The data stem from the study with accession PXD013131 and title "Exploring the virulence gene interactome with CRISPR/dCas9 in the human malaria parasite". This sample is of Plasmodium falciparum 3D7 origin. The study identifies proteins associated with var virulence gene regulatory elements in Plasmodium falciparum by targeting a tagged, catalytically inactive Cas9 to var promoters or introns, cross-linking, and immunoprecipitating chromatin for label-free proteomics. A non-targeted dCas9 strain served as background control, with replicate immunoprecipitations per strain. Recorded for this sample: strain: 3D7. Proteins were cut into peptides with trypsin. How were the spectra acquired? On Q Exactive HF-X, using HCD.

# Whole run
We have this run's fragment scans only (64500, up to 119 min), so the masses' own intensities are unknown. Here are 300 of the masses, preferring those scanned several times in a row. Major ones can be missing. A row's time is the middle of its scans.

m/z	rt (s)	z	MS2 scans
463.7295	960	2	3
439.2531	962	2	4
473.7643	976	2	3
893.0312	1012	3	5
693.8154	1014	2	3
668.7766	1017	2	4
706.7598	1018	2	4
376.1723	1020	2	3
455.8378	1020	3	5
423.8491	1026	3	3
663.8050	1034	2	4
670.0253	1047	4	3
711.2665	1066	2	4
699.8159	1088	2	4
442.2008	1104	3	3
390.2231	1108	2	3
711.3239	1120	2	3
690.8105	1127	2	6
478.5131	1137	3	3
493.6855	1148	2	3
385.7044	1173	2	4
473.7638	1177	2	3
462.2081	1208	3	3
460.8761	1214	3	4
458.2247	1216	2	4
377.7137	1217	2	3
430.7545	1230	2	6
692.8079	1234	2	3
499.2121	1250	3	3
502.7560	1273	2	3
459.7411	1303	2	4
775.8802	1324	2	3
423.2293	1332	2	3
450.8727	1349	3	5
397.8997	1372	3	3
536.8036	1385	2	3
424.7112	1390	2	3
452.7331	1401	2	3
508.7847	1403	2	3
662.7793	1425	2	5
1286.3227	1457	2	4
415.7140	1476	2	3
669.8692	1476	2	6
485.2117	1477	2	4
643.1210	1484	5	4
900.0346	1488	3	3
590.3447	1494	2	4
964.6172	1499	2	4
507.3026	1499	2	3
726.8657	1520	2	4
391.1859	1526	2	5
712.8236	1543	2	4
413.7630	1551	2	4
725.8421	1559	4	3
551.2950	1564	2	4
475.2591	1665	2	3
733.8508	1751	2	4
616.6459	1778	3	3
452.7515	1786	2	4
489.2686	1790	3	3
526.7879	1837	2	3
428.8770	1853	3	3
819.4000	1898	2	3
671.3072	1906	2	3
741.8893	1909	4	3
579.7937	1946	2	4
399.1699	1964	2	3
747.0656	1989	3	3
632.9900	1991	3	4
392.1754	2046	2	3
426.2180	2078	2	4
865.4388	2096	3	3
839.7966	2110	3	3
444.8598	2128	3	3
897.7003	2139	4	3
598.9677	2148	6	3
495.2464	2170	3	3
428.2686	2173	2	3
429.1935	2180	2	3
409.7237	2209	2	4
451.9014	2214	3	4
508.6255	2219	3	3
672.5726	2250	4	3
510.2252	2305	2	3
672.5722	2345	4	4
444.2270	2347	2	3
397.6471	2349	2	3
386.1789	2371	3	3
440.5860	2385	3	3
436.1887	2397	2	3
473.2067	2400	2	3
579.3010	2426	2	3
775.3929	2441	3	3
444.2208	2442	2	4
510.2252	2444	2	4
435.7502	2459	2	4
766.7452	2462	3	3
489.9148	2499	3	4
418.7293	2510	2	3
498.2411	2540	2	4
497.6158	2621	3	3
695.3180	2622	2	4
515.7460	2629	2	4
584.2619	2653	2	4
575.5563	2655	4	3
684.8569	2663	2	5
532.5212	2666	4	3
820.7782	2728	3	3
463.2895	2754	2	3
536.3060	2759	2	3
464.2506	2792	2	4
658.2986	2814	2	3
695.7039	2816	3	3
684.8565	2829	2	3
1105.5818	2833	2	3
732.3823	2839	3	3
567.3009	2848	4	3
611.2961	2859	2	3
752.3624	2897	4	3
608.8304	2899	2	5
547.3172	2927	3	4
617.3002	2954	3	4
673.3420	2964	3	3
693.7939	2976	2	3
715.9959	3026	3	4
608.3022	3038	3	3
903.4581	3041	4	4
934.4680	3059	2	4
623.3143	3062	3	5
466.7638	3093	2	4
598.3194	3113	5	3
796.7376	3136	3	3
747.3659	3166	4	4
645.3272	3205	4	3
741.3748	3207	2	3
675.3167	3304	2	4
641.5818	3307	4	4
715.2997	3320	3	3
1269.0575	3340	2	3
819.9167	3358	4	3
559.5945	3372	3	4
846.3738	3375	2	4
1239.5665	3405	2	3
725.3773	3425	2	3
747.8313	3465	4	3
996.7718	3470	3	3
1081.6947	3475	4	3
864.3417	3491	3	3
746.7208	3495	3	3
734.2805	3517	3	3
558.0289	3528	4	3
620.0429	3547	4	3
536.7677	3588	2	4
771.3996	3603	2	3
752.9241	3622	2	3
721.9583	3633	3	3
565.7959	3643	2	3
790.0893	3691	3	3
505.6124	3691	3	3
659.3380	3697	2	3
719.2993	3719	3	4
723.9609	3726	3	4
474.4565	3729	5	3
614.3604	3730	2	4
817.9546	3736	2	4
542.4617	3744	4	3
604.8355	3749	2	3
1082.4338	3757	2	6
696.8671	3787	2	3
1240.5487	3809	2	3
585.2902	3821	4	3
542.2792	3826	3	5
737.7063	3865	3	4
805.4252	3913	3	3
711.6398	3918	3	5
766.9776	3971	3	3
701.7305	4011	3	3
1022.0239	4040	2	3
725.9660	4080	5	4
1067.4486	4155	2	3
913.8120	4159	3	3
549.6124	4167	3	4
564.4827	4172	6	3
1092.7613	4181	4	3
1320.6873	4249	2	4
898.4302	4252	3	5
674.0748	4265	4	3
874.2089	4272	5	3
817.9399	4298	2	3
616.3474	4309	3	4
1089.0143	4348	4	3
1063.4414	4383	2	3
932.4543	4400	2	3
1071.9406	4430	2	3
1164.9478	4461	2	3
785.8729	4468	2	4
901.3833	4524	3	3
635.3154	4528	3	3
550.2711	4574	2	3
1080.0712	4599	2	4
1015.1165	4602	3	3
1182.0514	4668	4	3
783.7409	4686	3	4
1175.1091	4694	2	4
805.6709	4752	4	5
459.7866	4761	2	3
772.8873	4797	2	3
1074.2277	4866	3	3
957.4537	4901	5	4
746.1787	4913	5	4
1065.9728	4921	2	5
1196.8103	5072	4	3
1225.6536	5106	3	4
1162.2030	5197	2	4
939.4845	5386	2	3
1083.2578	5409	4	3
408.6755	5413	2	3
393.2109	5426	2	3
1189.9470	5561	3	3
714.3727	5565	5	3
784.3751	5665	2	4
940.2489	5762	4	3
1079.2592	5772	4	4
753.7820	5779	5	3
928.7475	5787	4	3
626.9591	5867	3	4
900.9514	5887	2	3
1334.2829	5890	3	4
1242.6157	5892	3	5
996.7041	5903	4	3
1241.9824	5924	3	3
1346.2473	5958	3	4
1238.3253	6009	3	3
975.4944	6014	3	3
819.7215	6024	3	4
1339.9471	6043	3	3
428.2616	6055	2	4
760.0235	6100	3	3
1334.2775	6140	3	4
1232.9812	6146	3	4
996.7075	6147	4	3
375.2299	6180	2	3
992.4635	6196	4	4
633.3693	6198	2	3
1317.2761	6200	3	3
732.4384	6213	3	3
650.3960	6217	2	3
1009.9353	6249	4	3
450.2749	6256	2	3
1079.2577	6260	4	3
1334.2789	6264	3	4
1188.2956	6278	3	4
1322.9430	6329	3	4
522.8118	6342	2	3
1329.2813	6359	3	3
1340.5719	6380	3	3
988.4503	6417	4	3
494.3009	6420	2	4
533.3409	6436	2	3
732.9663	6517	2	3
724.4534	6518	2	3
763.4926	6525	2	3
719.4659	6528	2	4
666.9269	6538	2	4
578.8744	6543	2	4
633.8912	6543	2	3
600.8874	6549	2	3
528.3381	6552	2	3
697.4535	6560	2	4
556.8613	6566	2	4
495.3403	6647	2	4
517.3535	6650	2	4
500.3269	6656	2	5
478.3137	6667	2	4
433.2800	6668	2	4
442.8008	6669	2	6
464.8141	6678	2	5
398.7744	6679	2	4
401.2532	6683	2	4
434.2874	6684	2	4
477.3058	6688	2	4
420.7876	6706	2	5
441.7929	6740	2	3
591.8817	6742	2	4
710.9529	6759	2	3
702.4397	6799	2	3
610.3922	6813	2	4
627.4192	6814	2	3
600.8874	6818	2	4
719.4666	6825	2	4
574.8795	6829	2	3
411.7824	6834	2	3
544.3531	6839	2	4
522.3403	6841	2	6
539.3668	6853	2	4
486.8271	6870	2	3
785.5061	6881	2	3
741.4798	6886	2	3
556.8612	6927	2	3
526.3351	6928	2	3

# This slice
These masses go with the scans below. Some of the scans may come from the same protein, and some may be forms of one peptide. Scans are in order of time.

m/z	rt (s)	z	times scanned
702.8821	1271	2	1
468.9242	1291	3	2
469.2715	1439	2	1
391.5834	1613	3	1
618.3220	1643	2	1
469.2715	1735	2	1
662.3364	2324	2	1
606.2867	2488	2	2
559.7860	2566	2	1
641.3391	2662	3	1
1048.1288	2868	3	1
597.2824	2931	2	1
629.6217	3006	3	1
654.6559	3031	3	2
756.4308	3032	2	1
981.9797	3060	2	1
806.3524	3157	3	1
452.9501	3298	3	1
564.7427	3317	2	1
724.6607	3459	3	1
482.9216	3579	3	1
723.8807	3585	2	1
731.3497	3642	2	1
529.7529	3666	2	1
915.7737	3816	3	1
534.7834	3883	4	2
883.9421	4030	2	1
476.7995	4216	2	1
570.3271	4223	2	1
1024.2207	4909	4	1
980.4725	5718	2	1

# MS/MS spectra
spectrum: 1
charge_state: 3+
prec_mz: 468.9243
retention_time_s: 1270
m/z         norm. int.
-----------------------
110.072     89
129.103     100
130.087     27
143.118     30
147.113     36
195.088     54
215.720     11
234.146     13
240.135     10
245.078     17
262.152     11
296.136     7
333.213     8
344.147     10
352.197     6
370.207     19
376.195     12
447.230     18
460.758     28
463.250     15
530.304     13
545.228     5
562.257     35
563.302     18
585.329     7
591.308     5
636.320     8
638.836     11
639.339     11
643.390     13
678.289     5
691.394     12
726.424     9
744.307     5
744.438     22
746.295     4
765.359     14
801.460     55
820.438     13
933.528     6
First choice: KDEVIEKTEVSK
Certainty: confident, 99%
From: Rhoptry-associated protein 1 (PF3D7_1410400, Q8ILZ1)
Identified fragments: {"147.113": "y1", "234.146": "y2", "333.213": "y3", "563.302": "y5", "691.394": "y6", "820.438": "y7", "933.528": "y8", "638.836": "y11^2", "585.329": "b5", "129.103": "y1-H2O", "130.087": "y1-NH3", "463.250": "parent-NH3^3", "344.147": "int DEV", "639.339": "y11^2 13C"}

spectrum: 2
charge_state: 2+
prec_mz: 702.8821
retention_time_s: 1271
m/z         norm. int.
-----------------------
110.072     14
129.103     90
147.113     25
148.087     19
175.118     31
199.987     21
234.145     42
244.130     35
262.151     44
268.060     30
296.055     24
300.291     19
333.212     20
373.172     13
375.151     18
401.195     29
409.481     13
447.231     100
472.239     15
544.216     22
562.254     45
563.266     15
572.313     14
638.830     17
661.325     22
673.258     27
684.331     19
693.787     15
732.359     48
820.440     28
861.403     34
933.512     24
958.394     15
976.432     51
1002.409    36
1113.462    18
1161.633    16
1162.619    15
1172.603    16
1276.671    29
Same neutral mass as scan 1, at another charge and at about the same time. Recurring here: scan 1's y1, y2, y3, y7, y8 and y11^2.
First choice: KDEVIEKTEVSK
Certainty: confident, 99%
From: Rhoptry-associated protein 1 (PF3D7_1410400, Q8ILZ1)
Identified fragments: {"147.113": "y1", "234.145": "y2", "333.212": "y3", "820.440": "y7", "933.512": "y8", "1161.633": "y10", "1276.671": "y11", "638.830": "y11^2", "244.130": "b2", "373.172": "b3", "472.239": "b4", "129.103": "y1-H2O", "572.313": "y10-H2O^2"}

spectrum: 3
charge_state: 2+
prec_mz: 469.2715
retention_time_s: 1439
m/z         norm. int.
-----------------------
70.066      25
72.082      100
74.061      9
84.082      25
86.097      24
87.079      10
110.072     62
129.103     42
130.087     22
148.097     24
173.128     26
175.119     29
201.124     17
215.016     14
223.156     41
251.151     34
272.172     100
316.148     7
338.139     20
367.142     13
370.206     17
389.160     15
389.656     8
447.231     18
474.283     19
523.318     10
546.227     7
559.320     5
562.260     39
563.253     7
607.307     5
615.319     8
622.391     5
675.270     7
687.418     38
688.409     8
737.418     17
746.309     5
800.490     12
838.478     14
First choice: VTDVFTKK
Certainty: fairly confident, 95%
From: Small ribosomal subunit protein eS1 (RPS3A, O97313)
Identified fragments: {"523.318": "y4", "622.391": "y5", "737.418": "y6", "838.478": "y7", "201.124": "b2", "316.148": "b3", "129.103": "y1-H2O", "130.087": "y1-NH3", "173.128": "a2", "72.082": "V immonium", "74.061": "T immonium", "84.082": "K-NH3 immonium"}

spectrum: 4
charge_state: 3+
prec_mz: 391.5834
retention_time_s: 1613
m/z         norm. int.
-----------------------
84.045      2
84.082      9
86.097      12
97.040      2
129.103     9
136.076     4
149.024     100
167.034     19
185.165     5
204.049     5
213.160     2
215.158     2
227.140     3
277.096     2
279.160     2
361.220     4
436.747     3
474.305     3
First choice: KKELTVIVSR
Certainty: fairly confident, 90%
From: Rhoptry-associated protein 1 (PF3D7_1410400, Q8ILZ1)
Identified fragments: {"361.220": "y3", "474.305": "y4", "129.103": "b2^2", "84.045": "E-H2O immonium", "84.082": "K-NH3 immonium", "86.097": "L/I immonium"}

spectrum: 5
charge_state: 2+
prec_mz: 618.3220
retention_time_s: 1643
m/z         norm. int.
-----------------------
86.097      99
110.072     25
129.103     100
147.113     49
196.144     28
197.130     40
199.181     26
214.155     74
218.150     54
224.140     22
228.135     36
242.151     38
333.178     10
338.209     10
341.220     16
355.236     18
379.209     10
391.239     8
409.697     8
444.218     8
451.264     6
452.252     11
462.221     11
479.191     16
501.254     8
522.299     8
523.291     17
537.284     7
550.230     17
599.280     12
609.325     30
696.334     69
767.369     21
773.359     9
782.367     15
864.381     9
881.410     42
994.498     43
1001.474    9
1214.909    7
First choice: QLLNAPHEDAK
Certainty: confident, 99%
From: Protein transport protein SEC23 (pfsec23, Q8IB60)
Identified fragments: {"147.113": "y1", "218.150": "y2", "333.178": "y3", "462.221": "y4", "599.280": "y5", "696.334": "y6", "767.369": "y7", "881.410": "y8", "994.498": "y9", "242.151": "b2", "355.236": "b3", "129.103": "y1-H2O", "864.381": "y8-NH3", "224.140": "b2-H2O", "338.209": "b3-NH3", "451.264": "b4-H2O", "452.252": "b4-NH3", "522.299": "b5-H2O", "523.291": "b5-NH3", "379.209": "b7-NH3^2", "1001.474": "b9-NH3", "214.155": "a2", "609.325": "parent-H2O^2", "228.135": "int LN", "341.220": "int LLN", "479.191": "int PHED", "550.230": "int PHEDA", "86.097": "L/I immonium", "110.072": "H immonium"}

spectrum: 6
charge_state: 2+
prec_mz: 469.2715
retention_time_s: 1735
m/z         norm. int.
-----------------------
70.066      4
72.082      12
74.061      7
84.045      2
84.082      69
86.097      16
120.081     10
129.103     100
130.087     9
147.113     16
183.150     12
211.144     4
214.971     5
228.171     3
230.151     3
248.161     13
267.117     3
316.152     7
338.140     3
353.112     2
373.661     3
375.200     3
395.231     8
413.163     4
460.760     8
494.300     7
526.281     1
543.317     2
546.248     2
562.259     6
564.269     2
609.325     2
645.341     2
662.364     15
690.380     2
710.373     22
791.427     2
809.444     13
First choice: KVTDVFTK
Certainty: confident, 99%
From: Small ribosomal subunit protein eS1 (RPS3A, O97313)
Identified fragments: {"147.113": "y1", "248.161": "y2", "395.231": "y3", "494.300": "y4", "609.325": "y5", "710.373": "y6", "809.444": "y7", "228.171": "b2", "543.317": "b5", "690.380": "b6", "791.427": "b7", "129.103": "y1-H2O", "130.087": "y1-NH3", "230.151": "y2-H2O", "211.144": "b2-NH3", "526.281": "b5-NH3", "460.760": "parent-NH3^2", "316.152": "int VTD", "72.082": "V immonium", "74.061": "T immonium", "84.082": "K-NH3 immonium", "120.081": "F immonium"}

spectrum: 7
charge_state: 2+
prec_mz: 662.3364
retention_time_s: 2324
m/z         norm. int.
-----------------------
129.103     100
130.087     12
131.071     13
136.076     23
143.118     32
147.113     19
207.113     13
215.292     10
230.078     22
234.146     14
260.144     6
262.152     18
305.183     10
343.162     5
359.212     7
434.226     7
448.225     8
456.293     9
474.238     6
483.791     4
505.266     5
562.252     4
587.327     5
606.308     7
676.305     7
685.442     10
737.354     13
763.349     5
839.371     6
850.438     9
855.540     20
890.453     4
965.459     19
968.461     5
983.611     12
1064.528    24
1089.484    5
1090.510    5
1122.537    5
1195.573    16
First choice: KMVDIMTAEASK
Certainty: confident, 99%
From: Small ribosomal subunit protein eS1 (RPS3A, O97313)
Identified fragments: {"147.113": "y1", "234.146": "y2", "305.183": "y3", "434.226": "y4", "505.266": "y5", "606.308": "y6", "737.354": "y7", "850.438": "y8", "965.459": "y9", "1064.528": "y10", "1195.573": "y11", "260.144": "b2", "359.212": "b3", "474.238": "b4", "587.327": "b5", "890.453": "b8", "129.103": "y1-H2O", "130.087": "y1-NH3"}

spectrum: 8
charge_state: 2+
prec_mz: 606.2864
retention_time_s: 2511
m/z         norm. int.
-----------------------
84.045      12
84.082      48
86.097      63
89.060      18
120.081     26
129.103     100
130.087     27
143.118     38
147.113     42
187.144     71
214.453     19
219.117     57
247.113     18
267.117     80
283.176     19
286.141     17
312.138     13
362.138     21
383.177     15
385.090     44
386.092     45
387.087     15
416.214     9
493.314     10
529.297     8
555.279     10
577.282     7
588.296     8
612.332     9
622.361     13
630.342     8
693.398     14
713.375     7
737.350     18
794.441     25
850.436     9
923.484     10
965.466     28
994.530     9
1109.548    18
Against scan 7, this peptide measures about 112.10 Da lighter. Recurring here: that scan's y1, y7, y8 and y9. Moved by the same mass: scan 7's b3 to 247.113 (b2 here), b4 to 362.138 (b3 here).
First choice: M[+15.9949]VDIMTAEASK
Certainty: fairly confident, 90%
From: Small ribosomal subunit protein eS1 (RPS3A, O97313)
Identified fragments: {"147.113": "y1", "737.350": "y7", "850.436": "y8", "965.466": "y9", "247.113": "b2", "362.138": "b3", "129.103": "y1-H2O", "130.087": "y1-NH3", "416.214": "y4-H2O", "588.296": "y6-H2O", "219.117": "a2", "84.045": "E-H2O immonium", "84.082": "K-NH3 immonium", "86.097": "L/I immonium"}

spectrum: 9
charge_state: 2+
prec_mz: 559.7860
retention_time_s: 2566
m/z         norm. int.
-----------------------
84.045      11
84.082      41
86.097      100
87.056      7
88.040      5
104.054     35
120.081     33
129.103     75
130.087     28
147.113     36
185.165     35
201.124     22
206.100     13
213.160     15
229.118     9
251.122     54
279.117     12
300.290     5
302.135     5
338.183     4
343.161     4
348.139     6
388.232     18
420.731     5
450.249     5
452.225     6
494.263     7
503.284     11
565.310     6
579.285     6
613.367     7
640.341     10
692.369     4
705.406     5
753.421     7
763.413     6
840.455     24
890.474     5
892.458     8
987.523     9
First choice: MFSLHNLEK
Certainty: confident, 99%
From: Protein transport protein Sec24A (PF3D7_1361100, C0H5J6)
Identified fragments: {"147.113": "y1", "503.284": "y4", "640.341": "y5", "753.421": "y6", "840.455": "y7", "420.731": "y7^2", "987.523": "y8", "494.263": "y8^2", "279.117": "b2", "129.103": "y1-H2O", "130.087": "y1-NH3", "348.139": "b3-H2O", "251.122": "a2", "201.124": "int SL", "338.183": "int SLH", "452.225": "int SLHN", "84.045": "E-H2O immonium", "84.082": "K-NH3 immonium", "86.097": "L/I immonium", "87.056": "N immonium", "104.054": "M immonium", "120.081": "F immonium"}

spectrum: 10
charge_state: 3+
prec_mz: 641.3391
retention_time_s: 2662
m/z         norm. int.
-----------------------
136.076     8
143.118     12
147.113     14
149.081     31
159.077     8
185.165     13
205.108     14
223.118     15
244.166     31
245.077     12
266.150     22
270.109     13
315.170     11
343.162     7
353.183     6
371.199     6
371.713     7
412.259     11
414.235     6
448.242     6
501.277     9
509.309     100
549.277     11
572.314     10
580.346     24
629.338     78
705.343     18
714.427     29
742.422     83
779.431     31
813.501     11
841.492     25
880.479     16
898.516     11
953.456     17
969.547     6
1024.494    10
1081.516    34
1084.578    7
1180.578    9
First choice: RSASVAGIVGADEEAPPAPK
Certainty: confident, 99%
From: Rhoptry-associated protein 1 (PF3D7_1410400, Q8ILZ1)
Identified fragments: {"147.113": "y1", "244.166": "y2", "412.259": "y4", "509.309": "y5", "580.346": "y6", "953.456": "y9", "1024.494": "y10", "1081.516": "y11", "1180.578": "y12", "501.277": "b5", "572.314": "b6", "629.338": "b7", "315.170": "b7^2", "742.422": "b8", "371.713": "b8^2", "841.492": "b9", "898.516": "b10", "969.547": "b11", "1084.578": "b12", "714.427": "a8", "159.077": "int SA", "245.077": "int DE", "266.150": "int APP", "343.162": "int VGAD"}

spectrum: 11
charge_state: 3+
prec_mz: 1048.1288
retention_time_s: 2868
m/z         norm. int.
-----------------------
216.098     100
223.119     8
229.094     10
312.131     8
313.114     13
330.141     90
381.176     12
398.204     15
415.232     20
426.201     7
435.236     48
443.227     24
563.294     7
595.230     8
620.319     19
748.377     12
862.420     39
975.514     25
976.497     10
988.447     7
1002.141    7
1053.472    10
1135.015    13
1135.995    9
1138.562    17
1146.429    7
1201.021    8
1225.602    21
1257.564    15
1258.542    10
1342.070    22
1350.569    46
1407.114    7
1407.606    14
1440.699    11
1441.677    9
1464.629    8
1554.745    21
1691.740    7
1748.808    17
First choice: TNNIGENMYNQDGHNNTSYINQGQPYR
Certainty: confident, 99%
From: Protein transport protein Sec24A (PF3D7_1361100, C0H5J6)
Identified fragments: {"435.236": "y3", "563.294": "y4", "620.319": "y5", "748.377": "y6", "862.420": "y7", "975.514": "y8", "1138.562": "y9", "1225.602": "y10", "1440.699": "y12", "1554.745": "y13", "1748.808": "y15", "1053.472": "y18^2", "1135.015": "y19^2", "1257.564": "y21^2", "1350.569": "y23^2", "1407.114": "y24^2", "216.098": "b2", "330.141": "b3", "443.227": "b4", "1342.070": "y23-NH3^2", "312.131": "b3-H2O", "313.114": "b3-NH3", "426.201": "b4-NH3", "415.232": "a4", "229.094": "int NN", "1407.606": "y24^2 13C"}

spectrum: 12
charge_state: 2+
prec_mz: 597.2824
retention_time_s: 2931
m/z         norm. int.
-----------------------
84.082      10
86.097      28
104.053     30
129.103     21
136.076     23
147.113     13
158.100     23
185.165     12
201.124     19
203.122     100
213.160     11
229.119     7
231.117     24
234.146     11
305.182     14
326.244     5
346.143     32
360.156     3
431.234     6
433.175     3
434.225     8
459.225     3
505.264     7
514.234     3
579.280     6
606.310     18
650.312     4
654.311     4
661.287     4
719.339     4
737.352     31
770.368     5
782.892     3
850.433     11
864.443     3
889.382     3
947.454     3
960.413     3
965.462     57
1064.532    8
First choice: M[+15.9949]VD[-18.0106]IMTAEASK
Certainty: tentative, 40%
Competing matches: anything else - tentative, 60%
From: Small ribosomal subunit protein eS1 (RPS3A, O97313), if the peptide is right
Identified fragments: {"147.113": "y1", "234.146": "y2", "305.182": "y3", "434.225": "y4", "505.264": "y5", "606.310": "y6", "737.352": "y7", "850.433": "y8", "947.454": "y9", "889.382": "b8", "960.413": "b9", "129.103": "y1-H2O", "719.339": "y7-H2O", "433.175": "int MTAE", "84.082": "K-NH3 immonium", "86.097": "L/I immonium", "104.053": "M immonium"}

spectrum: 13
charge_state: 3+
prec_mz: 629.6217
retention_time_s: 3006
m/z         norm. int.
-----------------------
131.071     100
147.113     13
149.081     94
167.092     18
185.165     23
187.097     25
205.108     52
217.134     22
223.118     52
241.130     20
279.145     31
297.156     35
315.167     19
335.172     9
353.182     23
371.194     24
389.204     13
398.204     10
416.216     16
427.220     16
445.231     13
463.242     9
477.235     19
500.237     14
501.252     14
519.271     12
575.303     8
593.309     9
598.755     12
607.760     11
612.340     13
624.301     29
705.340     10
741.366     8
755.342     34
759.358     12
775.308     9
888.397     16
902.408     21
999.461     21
First choice: IGKESDEEPFMFSENK
Certainty: fairly confident, 90%
From: Rhoptry-associated protein 1 (PF3D7_1410400, Q8ILZ1)
Identified fragments: {"147.113": "y1", "477.235": "y4", "624.301": "y5", "755.342": "y6", "902.408": "y7", "999.461": "y8", "500.237": "y8^2", "759.358": "b7", "888.397": "b8"}

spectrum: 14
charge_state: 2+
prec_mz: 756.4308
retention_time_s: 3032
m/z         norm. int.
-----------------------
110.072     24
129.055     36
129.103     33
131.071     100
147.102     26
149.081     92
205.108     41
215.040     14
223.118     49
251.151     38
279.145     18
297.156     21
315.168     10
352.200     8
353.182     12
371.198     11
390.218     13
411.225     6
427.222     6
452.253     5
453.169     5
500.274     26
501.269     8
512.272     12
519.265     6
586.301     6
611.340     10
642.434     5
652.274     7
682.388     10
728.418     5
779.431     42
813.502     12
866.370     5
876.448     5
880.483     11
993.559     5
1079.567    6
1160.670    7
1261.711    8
First choice: LHTYALPITQNIK
Certainty: fairly confident, 90%
From: Protein transport protein Sec24A (PF3D7_1361100, C0H5J6)
Identified fragments: {"1160.670": "y10", "1261.711": "y11", "251.151": "b2", "352.200": "b3", "586.301": "b5", "129.103": "y1-H2O", "110.072": "H immonium"}

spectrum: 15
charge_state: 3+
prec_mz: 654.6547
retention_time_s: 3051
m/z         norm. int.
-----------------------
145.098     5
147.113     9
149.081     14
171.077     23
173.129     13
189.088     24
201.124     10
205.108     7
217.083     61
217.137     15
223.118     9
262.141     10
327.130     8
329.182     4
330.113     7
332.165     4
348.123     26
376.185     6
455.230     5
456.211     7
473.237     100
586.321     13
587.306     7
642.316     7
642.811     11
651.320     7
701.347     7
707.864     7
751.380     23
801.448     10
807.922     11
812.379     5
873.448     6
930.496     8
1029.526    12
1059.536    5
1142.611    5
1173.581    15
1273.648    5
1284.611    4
First choice: TDMLSLQNEESKIPNDK
Certainty: tentative, 50%
Competing matches: TDMLSIQNEESKIPNDK - tentative, 50%
From: Rhoptry-associated protein 1 (PF3D7_1410400, Q8ILZ1)
Identified fragments (best match): {"147.113": "y1", "262.141": "y2", "376.185": "y3", "473.237": "y4", "586.321": "y5", "801.448": "y7", "930.496": "y8", "1059.536": "y9", "1173.581": "y10", "651.320": "y11^2", "707.864": "y12^2", "751.380": "y13^2", "807.922": "y14^2", "873.448": "y15^2", "217.083": "b2", "348.123": "b3", "455.230": "y4-H2O", "456.211": "y4-NH3", "1284.611": "y11-NH3", "642.316": "y11-H2O^2", "642.811": "y11-NH3^2", "330.113": "b3-H2O", "189.088": "a2", "173.129": "int LS-CO", "201.124": "int LS", "327.130": "int PND", "329.182": "int SLQ", "332.165": "int MLS"}

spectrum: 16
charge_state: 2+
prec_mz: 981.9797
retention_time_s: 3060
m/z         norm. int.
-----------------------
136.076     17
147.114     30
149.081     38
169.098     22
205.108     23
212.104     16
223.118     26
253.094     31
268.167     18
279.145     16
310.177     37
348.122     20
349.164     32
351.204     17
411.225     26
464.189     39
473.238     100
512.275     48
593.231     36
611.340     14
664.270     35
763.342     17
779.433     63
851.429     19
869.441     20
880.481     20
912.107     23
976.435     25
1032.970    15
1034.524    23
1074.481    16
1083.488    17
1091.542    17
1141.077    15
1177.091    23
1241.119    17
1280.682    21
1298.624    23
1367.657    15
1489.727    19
First choice: none found

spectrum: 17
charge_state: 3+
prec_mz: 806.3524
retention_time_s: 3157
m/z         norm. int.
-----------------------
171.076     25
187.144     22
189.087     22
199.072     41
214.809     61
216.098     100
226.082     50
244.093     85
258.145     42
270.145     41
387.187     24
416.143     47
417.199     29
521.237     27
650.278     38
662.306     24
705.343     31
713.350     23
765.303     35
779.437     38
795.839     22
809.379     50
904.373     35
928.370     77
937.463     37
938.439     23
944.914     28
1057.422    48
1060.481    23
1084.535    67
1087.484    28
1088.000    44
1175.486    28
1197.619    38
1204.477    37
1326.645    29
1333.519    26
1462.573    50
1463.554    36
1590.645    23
First choice: NEGDLVAQKEEFEYDENMEK
Certainty: confident, 99%
From: Rhoptry-associated protein 1 (PF3D7_1410400, Q8ILZ1)
Identified fragments: {"521.237": "y4", "650.278": "y5", "765.303": "y6", "928.370": "y7", "1057.422": "y8", "1204.477": "y9", "1333.519": "y10", "1462.573": "y11", "1590.645": "y12", "795.839": "y12^2", "944.914": "y15^2", "1087.484": "y18^2", "244.093": "b2", "416.143": "b4", "1084.535": "b10", "258.145": "y2-H2O", "226.082": "b2-H2O", "809.379": "b8-H2O", "937.463": "b9-H2O", "216.098": "a2", "387.187": "int KEE"}

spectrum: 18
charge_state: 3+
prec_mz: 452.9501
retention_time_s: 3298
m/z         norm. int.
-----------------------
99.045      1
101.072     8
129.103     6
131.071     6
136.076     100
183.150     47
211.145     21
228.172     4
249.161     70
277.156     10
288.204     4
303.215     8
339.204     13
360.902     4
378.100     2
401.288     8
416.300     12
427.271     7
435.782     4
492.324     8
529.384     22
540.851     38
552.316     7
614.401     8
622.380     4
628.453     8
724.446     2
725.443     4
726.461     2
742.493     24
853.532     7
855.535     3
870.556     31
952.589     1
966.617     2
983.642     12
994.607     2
First choice: IYPLQNVLIRK
Certainty: confident, 99%
From: Small ribosomal subunit protein eS1 (RPS3A, O97313)
Identified fragments: {"303.215": "y2", "416.300": "y3", "529.384": "y4", "628.453": "y5", "742.493": "y6", "870.556": "y7", "435.782": "y7^2", "983.642": "y8", "492.324": "y8^2", "540.851": "y9^2", "360.902": "y9^3", "622.380": "y10^2", "277.156": "b2", "129.103": "y1-H2O", "853.532": "y7-NH3", "427.271": "y7-NH3^2", "966.617": "y8-NH3", "249.161": "a2", "183.150": "int PL-CO", "211.145": "int PL", "339.204": "int PLQ", "552.316": "int PLQNV", "101.072": "Q immonium", "136.076": "Y immonium"}

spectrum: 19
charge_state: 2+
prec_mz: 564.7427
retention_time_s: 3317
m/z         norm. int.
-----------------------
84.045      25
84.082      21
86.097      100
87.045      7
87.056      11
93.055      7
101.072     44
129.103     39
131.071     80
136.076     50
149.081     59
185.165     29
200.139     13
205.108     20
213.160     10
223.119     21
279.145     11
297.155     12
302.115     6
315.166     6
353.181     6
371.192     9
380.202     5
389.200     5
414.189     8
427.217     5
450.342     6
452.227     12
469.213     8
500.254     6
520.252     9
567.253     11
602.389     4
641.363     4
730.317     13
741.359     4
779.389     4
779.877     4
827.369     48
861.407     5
First choice: [+42.0106]-MQPYDYNR
Certainty: confident, 99%
From: Protein transport protein Sec24A (PF3D7_1361100, C0H5J6)
Identified fragments: {"452.227": "y3", "567.253": "y4", "730.317": "y5", "827.369": "y6", "414.189": "y6^2", "302.115": "b2", "469.213": "y7-H2O^2", "84.045": "Q-NH3 immonium", "87.056": "N immonium", "101.072": "Q immonium", "136.076": "Y immonium"}

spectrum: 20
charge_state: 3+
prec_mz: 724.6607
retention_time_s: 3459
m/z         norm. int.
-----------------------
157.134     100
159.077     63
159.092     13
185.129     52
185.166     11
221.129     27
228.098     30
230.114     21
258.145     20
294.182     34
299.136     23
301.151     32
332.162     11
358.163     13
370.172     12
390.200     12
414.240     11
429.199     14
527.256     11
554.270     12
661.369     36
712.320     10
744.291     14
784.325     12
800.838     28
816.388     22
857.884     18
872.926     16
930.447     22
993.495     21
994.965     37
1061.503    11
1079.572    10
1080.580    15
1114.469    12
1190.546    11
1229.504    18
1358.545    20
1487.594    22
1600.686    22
First choice: SASAAAILEEDDSKDDMEFK
Certainty: fairly confident, 90%
From: Rhoptry-associated protein 1 (PF3D7_1410400, Q8ILZ1)
Identified fragments: {"294.182": "y2", "554.270": "y4", "784.325": "y6", "1114.469": "y9", "1229.504": "y10", "1358.545": "y11", "1487.594": "y12", "744.291": "y12^2", "1600.686": "y13", "800.838": "y13^2", "159.077": "b2", "228.098": "b3-H2O", "299.136": "b4-H2O", "370.172": "b5-H2O", "230.114": "int ASA", "301.151": "int ASAA"}

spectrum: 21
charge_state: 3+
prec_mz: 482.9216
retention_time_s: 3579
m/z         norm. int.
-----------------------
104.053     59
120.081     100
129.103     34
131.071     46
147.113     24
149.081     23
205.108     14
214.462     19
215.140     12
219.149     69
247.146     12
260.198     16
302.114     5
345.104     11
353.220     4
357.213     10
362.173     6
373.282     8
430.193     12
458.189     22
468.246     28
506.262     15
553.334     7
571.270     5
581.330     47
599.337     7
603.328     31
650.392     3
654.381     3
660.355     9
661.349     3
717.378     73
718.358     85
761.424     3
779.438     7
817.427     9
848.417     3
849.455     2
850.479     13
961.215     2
First choice: EIKDLMGGDDLIK
Certainty: confident, 99%
From: Rhoptry-associated protein 1 (PF3D7_1410400, Q8ILZ1)
Identified fragments: {"147.113": "y1", "260.198": "y2", "373.282": "y3", "603.328": "y5", "660.355": "y6", "717.378": "y7", "848.417": "y8", "599.337": "b5", "129.103": "y1-H2O", "353.220": "b3-H2O", "468.246": "b4-H2O", "581.330": "b5-H2O", "215.140": "a2", "345.104": "int GGDD", "357.213": "int IKD", "104.053": "M immonium"}

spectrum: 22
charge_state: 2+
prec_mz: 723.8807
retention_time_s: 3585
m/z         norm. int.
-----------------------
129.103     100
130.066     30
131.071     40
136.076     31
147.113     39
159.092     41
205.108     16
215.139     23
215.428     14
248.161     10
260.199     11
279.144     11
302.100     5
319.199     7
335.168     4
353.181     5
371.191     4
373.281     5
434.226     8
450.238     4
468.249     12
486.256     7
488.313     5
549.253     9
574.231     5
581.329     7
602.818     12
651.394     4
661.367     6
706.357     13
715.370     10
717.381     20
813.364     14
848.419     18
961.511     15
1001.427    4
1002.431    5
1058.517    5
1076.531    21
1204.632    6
The same neutral mass as scan 21, at another charge and at about the same time. The peaks in common include that scan's y1, y2, y3, y7 and y8.
First choice: EIKDLMGGDDLIK
Certainty: confident, 99%
From: Rhoptry-associated protein 1 (PF3D7_1410400, Q8ILZ1)
Identified fragments: {"147.113": "y1", "260.199": "y2", "373.281": "y3", "488.313": "y4", "717.381": "y7", "848.419": "y8", "961.511": "y9", "1076.531": "y10", "1204.632": "y11", "602.818": "y11^2", "486.256": "b4", "129.103": "y1-H2O", "1058.517": "y10-H2O", "468.249": "b4-H2O", "581.329": "b5-H2O", "215.139": "a2", "715.370": "parent-NH3^2"}

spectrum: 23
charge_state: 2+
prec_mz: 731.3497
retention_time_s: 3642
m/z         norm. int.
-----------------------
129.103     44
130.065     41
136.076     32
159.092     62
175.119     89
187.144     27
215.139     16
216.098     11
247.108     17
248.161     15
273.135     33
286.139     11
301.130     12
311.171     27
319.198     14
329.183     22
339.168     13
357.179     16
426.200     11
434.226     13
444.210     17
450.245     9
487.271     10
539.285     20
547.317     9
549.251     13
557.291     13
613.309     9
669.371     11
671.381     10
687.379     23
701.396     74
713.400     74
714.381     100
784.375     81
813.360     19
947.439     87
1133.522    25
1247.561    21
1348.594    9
First choice: ITNWYGNYQFR
Certainty: confident, 99%
From: Protein transport protein Sec24A (PF3D7_1361100, C0H5J6)
Identified fragments: {"175.119": "y1", "450.245": "y3", "613.309": "y4", "784.375": "y6", "947.439": "y7", "1133.522": "y8", "1247.561": "y9", "215.139": "b2", "329.183": "b3", "311.171": "b3-H2O", "187.144": "a2", "216.098": "int TN", "273.135": "int NW-CO", "301.130": "int NW", "136.076": "Y immonium", "159.092": "W immonium"}

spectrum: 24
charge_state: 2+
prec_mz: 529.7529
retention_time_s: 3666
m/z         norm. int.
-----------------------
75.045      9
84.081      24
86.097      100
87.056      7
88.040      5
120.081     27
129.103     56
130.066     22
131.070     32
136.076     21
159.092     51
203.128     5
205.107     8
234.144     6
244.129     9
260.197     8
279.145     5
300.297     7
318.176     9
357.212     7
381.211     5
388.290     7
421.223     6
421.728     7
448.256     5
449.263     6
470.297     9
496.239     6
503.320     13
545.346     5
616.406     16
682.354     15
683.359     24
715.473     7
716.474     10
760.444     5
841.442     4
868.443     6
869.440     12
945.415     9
First choice: LGNFMDFSK
Certainty: leaning, 80%
Competing matches: anything else - doubtful, 20%
From: ATP-dependent DNA helicase DDX31 (DDX31, Q8IBN8), if the peptide is right
Identified fragments: {"234.144": "y2", "381.211": "y3", "496.239": "y4", "945.415": "y8", "129.103": "y1-H2O", "84.081": "K-NH3 immonium", "86.097": "L/I immonium", "87.056": "N immonium", "88.040": "D immonium", "120.081": "F immonium"}

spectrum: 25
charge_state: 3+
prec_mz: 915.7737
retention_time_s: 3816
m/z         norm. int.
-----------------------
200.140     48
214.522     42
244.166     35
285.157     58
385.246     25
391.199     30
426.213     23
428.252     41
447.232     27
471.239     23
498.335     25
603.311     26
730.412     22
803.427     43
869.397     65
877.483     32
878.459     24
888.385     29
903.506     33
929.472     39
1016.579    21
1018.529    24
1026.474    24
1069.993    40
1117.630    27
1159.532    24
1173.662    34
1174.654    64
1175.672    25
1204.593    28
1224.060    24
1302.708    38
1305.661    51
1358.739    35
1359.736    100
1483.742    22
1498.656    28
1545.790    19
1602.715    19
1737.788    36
First choice: IGKESDEEPFMFSENKFLENQVK
Certainty: tentative, 60%
Competing matches: anything else - tentative, 40%
From: Rhoptry-associated protein 1 (PF3D7_1410400, Q8ILZ1), if the peptide is right
Identified fragments: {"730.412": "y6", "877.483": "y7", "929.472": "y15^2", "1159.532": "y19^2", "1224.060": "y20^2", "428.252": "b4", "888.385": "b8"}

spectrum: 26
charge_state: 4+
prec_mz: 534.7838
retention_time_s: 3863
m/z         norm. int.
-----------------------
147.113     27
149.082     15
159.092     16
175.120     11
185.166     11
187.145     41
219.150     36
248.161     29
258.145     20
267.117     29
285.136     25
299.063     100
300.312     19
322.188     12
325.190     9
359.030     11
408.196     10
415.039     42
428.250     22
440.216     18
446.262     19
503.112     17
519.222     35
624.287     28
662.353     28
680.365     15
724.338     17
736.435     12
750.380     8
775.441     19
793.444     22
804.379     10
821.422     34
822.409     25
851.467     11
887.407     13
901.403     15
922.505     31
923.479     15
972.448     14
First choice: FHPNIDYLTLADGYKLQK
Certainty: fairly confident, 90%
From: Rhoptry-associated protein 1 (PF3D7_1410400, Q8ILZ1)
Identified fragments: {"147.113": "y1", "736.435": "y6", "851.467": "y7", "922.505": "y8", "285.136": "b2", "724.338": "b6", "887.407": "b7", "258.145": "y2-NH3"}

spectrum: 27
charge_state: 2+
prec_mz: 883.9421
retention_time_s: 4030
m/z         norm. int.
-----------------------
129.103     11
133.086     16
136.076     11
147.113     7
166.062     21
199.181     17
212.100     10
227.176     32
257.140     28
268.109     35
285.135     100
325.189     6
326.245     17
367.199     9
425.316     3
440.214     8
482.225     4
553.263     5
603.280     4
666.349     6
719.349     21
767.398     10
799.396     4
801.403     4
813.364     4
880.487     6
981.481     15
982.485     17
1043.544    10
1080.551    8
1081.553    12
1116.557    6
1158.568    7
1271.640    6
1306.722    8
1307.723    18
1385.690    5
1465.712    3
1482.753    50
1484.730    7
Relative to scan 26, this peptide measures about 369.24 Da lighter. Recurring here: scan 26's b2 and y1. Moved by the same mass: scan 26's y6 to 367.199 (y3 here), y7 to 482.225 (y4 here), y8 to 553.263 (y5 here).
First choice: FHPNIDYLTLADGYK
Certainty: confident, 99%
From: Rhoptry-associated protein 1 (PF3D7_1410400, Q8ILZ1)
Identified fragments: {"147.113": "y1", "367.199": "y3", "482.225": "y4", "553.263": "y5", "666.349": "y6", "767.398": "y7", "880.487": "y8", "1043.544": "y9", "1158.568": "y10", "1271.640": "y11", "1385.690": "y12", "1482.753": "y13", "285.135": "b2", "129.103": "y1-H2O", "1465.712": "y13-NH3", "801.403": "y14-H2O^2", "982.485": "b8-H2O", "257.140": "a2", "325.189": "int PNI", "440.214": "int PNID", "603.280": "int PNIDY", "136.076": "Y immonium"}

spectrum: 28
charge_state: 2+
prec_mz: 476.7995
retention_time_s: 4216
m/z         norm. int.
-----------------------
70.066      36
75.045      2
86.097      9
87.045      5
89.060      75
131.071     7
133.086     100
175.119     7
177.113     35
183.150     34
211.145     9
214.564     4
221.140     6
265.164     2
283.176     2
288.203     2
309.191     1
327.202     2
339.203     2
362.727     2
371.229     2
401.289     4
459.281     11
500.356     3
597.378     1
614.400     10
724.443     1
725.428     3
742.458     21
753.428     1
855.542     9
First choice: PLQNVLIR
Certainty: confident, 99%
From: Small ribosomal subunit protein eS1 (RPS3A, O97313)
Identified fragments: {"175.119": "y1", "288.203": "y2", "401.289": "y3", "500.356": "y4", "614.400": "y5", "742.458": "y6", "855.542": "y7", "211.145": "b2", "339.203": "b3", "597.378": "y5-NH3", "725.428": "y6-NH3", "183.150": "a2", "327.202": "int NVL", "70.066": "P immonium", "86.097": "L/I immonium"}

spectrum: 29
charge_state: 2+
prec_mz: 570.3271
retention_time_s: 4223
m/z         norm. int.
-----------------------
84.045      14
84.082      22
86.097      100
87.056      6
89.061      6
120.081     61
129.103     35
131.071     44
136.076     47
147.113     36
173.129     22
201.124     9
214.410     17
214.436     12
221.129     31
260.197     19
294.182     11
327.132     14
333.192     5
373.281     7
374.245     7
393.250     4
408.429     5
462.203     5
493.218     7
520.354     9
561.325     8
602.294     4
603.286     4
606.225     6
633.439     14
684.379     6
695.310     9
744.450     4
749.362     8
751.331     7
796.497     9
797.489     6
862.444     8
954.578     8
First choice: QGSAYLFLLK
Certainty: confident, 99%
From: ATP-dependent DNA helicase DDX31 (DDX31, Q8IBN8)
Identified fragments: {"147.113": "y1", "260.197": "y2", "373.281": "y3", "520.354": "y4", "633.439": "y5", "796.497": "y6", "954.578": "y8", "129.103": "y1-H2O", "327.132": "b4-NH3", "602.294": "b6-H2O", "603.286": "b6-NH3", "749.362": "b7-H2O", "862.444": "b8-H2O", "561.325": "parent-H2O^2", "374.245": "int LFL", "84.045": "Q-NH3 immonium", "84.082": "K-NH3 immonium", "86.097": "L/I immonium", "120.081": "F immonium", "136.076": "Y immonium"}

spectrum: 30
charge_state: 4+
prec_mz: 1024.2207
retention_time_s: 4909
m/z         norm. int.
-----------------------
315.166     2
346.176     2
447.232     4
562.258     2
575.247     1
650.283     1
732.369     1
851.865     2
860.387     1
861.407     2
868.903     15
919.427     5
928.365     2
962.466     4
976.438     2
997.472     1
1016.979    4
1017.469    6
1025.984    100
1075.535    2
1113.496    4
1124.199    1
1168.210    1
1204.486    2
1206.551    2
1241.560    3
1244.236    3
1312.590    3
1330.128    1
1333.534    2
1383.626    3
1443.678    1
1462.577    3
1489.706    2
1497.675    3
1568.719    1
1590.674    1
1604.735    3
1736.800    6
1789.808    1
First choice: YSLNNMEENINILKN[+0.9840]EGDLVAQKEEFEYDENMEK
Certainty: tentative, 45%
Competing matches: YSLNNMEENIN[+0.9840]ILKNEGDLVAQKEEFEYDENMEK - doubtful, 20%; YSLNNMEENINILKNEGDLVAQ[+0.9840]KEEFEYDENMEK - doubtful, 10%; anything else - doubtful, 25%
From: Rhoptry-associated protein 1 (PF3D7_1410400, Q8ILZ1), if the peptide is right
Identified fragments (best match): {"650.283": "y5", "928.365": "y7", "1204.486": "y9", "1333.534": "y10", "1462.577": "y11", "1590.674": "y12", "1330.128": "y22^2", "1443.678": "y24^2", "1168.210": "y29^3", "1244.236": "y31^3", "346.176": "b3-H2O", "575.247": "b5-NH3"}

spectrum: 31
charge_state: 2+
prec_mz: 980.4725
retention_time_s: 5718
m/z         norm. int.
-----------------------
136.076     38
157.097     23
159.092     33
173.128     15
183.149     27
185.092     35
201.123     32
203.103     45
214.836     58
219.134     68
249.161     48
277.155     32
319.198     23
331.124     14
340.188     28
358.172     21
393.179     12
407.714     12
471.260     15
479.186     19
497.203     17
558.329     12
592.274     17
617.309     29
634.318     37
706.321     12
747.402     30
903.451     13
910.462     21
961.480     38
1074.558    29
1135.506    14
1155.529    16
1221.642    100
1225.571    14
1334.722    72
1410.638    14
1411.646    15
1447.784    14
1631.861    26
First choice: YITQQLYDEAQGVMTTV
Certainty: fairly confident, 90%
From: MA3 domain-containing protein, putative (PF3D7_1457300, Q8IKQ7)
Identified fragments: {"219.134": "y2", "277.155": "b2", "634.318": "b5", "747.402": "b6", "910.462": "b7", "1225.571": "b10", "1410.638": "b12", "201.123": "y2-H2O", "249.161": "a2", "358.172": "int TQQ", "136.076": "Y immonium", "1411.646": "b12 13C"}

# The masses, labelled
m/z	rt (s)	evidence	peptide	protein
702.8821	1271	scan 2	KDEVIEKTEVSK	Rhoptry-associated protein 1 (Q8ILZ1)
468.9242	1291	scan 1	KDEVIEKTEVSK	Rhoptry-associated protein 1 (Q8ILZ1)
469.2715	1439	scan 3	VTDVFTKK	RPS3A
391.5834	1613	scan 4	KKELTVIVSR	Rhoptry-associated protein 1 (Q8ILZ1)
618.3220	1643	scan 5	QLLNAPHEDAK	pfsec23
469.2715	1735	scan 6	KVTDVFTK	RPS3A
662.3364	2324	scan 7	KMVDIMTAEASK	RPS3A
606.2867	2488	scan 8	M[+15.9949]VDIMTAEASK	RPS3A
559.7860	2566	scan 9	MFSLHNLEK	Protein transport protein Sec24A (C0H5J6)
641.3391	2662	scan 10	RSASVAGIVGADEEAPPAPK	Rhoptry-associated protein 1 (Q8ILZ1)
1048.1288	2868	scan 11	TNNIGENMYNQDGHNNTSYINQGQPYR	Protein transport protein Sec24A (C0H5J6)
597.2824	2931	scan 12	M[+15.9949]VD[-18.0106]IMTAEASK (only a guess)	RPS3A, if the peptide is right
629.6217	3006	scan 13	IGKESDEEPFMFSENK	Rhoptry-associated protein 1 (Q8ILZ1)
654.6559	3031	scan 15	TDMLSLQNEESKIPNDK (I or L uncertain)	Rhoptry-associated protein 1 (Q8ILZ1)
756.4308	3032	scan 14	LHTYALPITQNIK	Protein transport protein Sec24A (C0H5J6)
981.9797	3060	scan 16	unknown	-
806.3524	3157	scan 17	NEGDLVAQKEEFEYDENMEK	Rhoptry-associated protein 1 (Q8ILZ1)
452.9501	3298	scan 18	IYPLQNVLIRK	RPS3A
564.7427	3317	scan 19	[+42.0106]-MQPYDYNR	Protein transport protein Sec24A (C0H5J6)
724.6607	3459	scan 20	SASAAAILEEDDSKDDMEFK	Rhoptry-associated protein 1 (Q8ILZ1)
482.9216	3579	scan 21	EIKDLMGGDDLIK	Rhoptry-associated protein 1 (Q8ILZ1)
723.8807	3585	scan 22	EIKDLMGGDDLIK	Rhoptry-associated protein 1 (Q8ILZ1)
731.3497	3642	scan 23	ITNWYGNYQFR	Protein transport protein Sec24A (C0H5J6)
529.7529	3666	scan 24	LGNFMDFSK (uncertain)	DDX31, if the peptide is right
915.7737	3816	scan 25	IGKESDEEPFMFSENKFLENQVK (uncertain)	Rhoptry-associated protein 1 (Q8ILZ1), if the peptide is right
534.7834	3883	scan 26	FHPNIDYLTLADGYKLQK	Rhoptry-associated protein 1 (Q8ILZ1)
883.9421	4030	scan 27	FHPNIDYLTLADGYK	Rhoptry-associated protein 1 (Q8ILZ1)
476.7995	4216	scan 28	PLQNVLIR	RPS3A
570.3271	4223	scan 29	QGSAYLFLLK	DDX31
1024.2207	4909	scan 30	YSLNNMEENINILKN[+0.9840]EGDLVAQKEEFEYDENMEK (only a guess)	Rhoptry-associated protein 1 (Q8ILZ1), if the peptide is right
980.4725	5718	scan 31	YITQQLYDEAQGVMTTV	MA3 domain-containing protein, putative (Q8IKQ7)

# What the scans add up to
- Scans 1, 2, 4, 10, 13, 15, 17, 20, 21, 22, 26 and 27: 10 peptides of Rhoptry-associated protein 1 (PF3D7_1410400, Q8ILZ1). These scans cover residues 104-123, 180-199, 234-253, 265-280, 307-318, 432-449, 476-488, 702-711 and 714-730 of its 782 residues. Scans 25 and 30 may belong here too.
- Scans 3, 6, 7, 8, 18 and 28: 6 peptides of Small ribosomal subunit protein eS1 (RPS3A, O97313). These scans cover residues 19-27, 167-178 and 204-214 of its 262 residues. Scan 12 may belong here too.
- Scans 9, 11, 14, 19 and 23: 5 peptides of Protein transport protein Sec24A (PF3D7_1361100, C0H5J6). These scans cover residues 1-8, 95-121, 597-607, 658-670 and 773-781 of its 940 residues.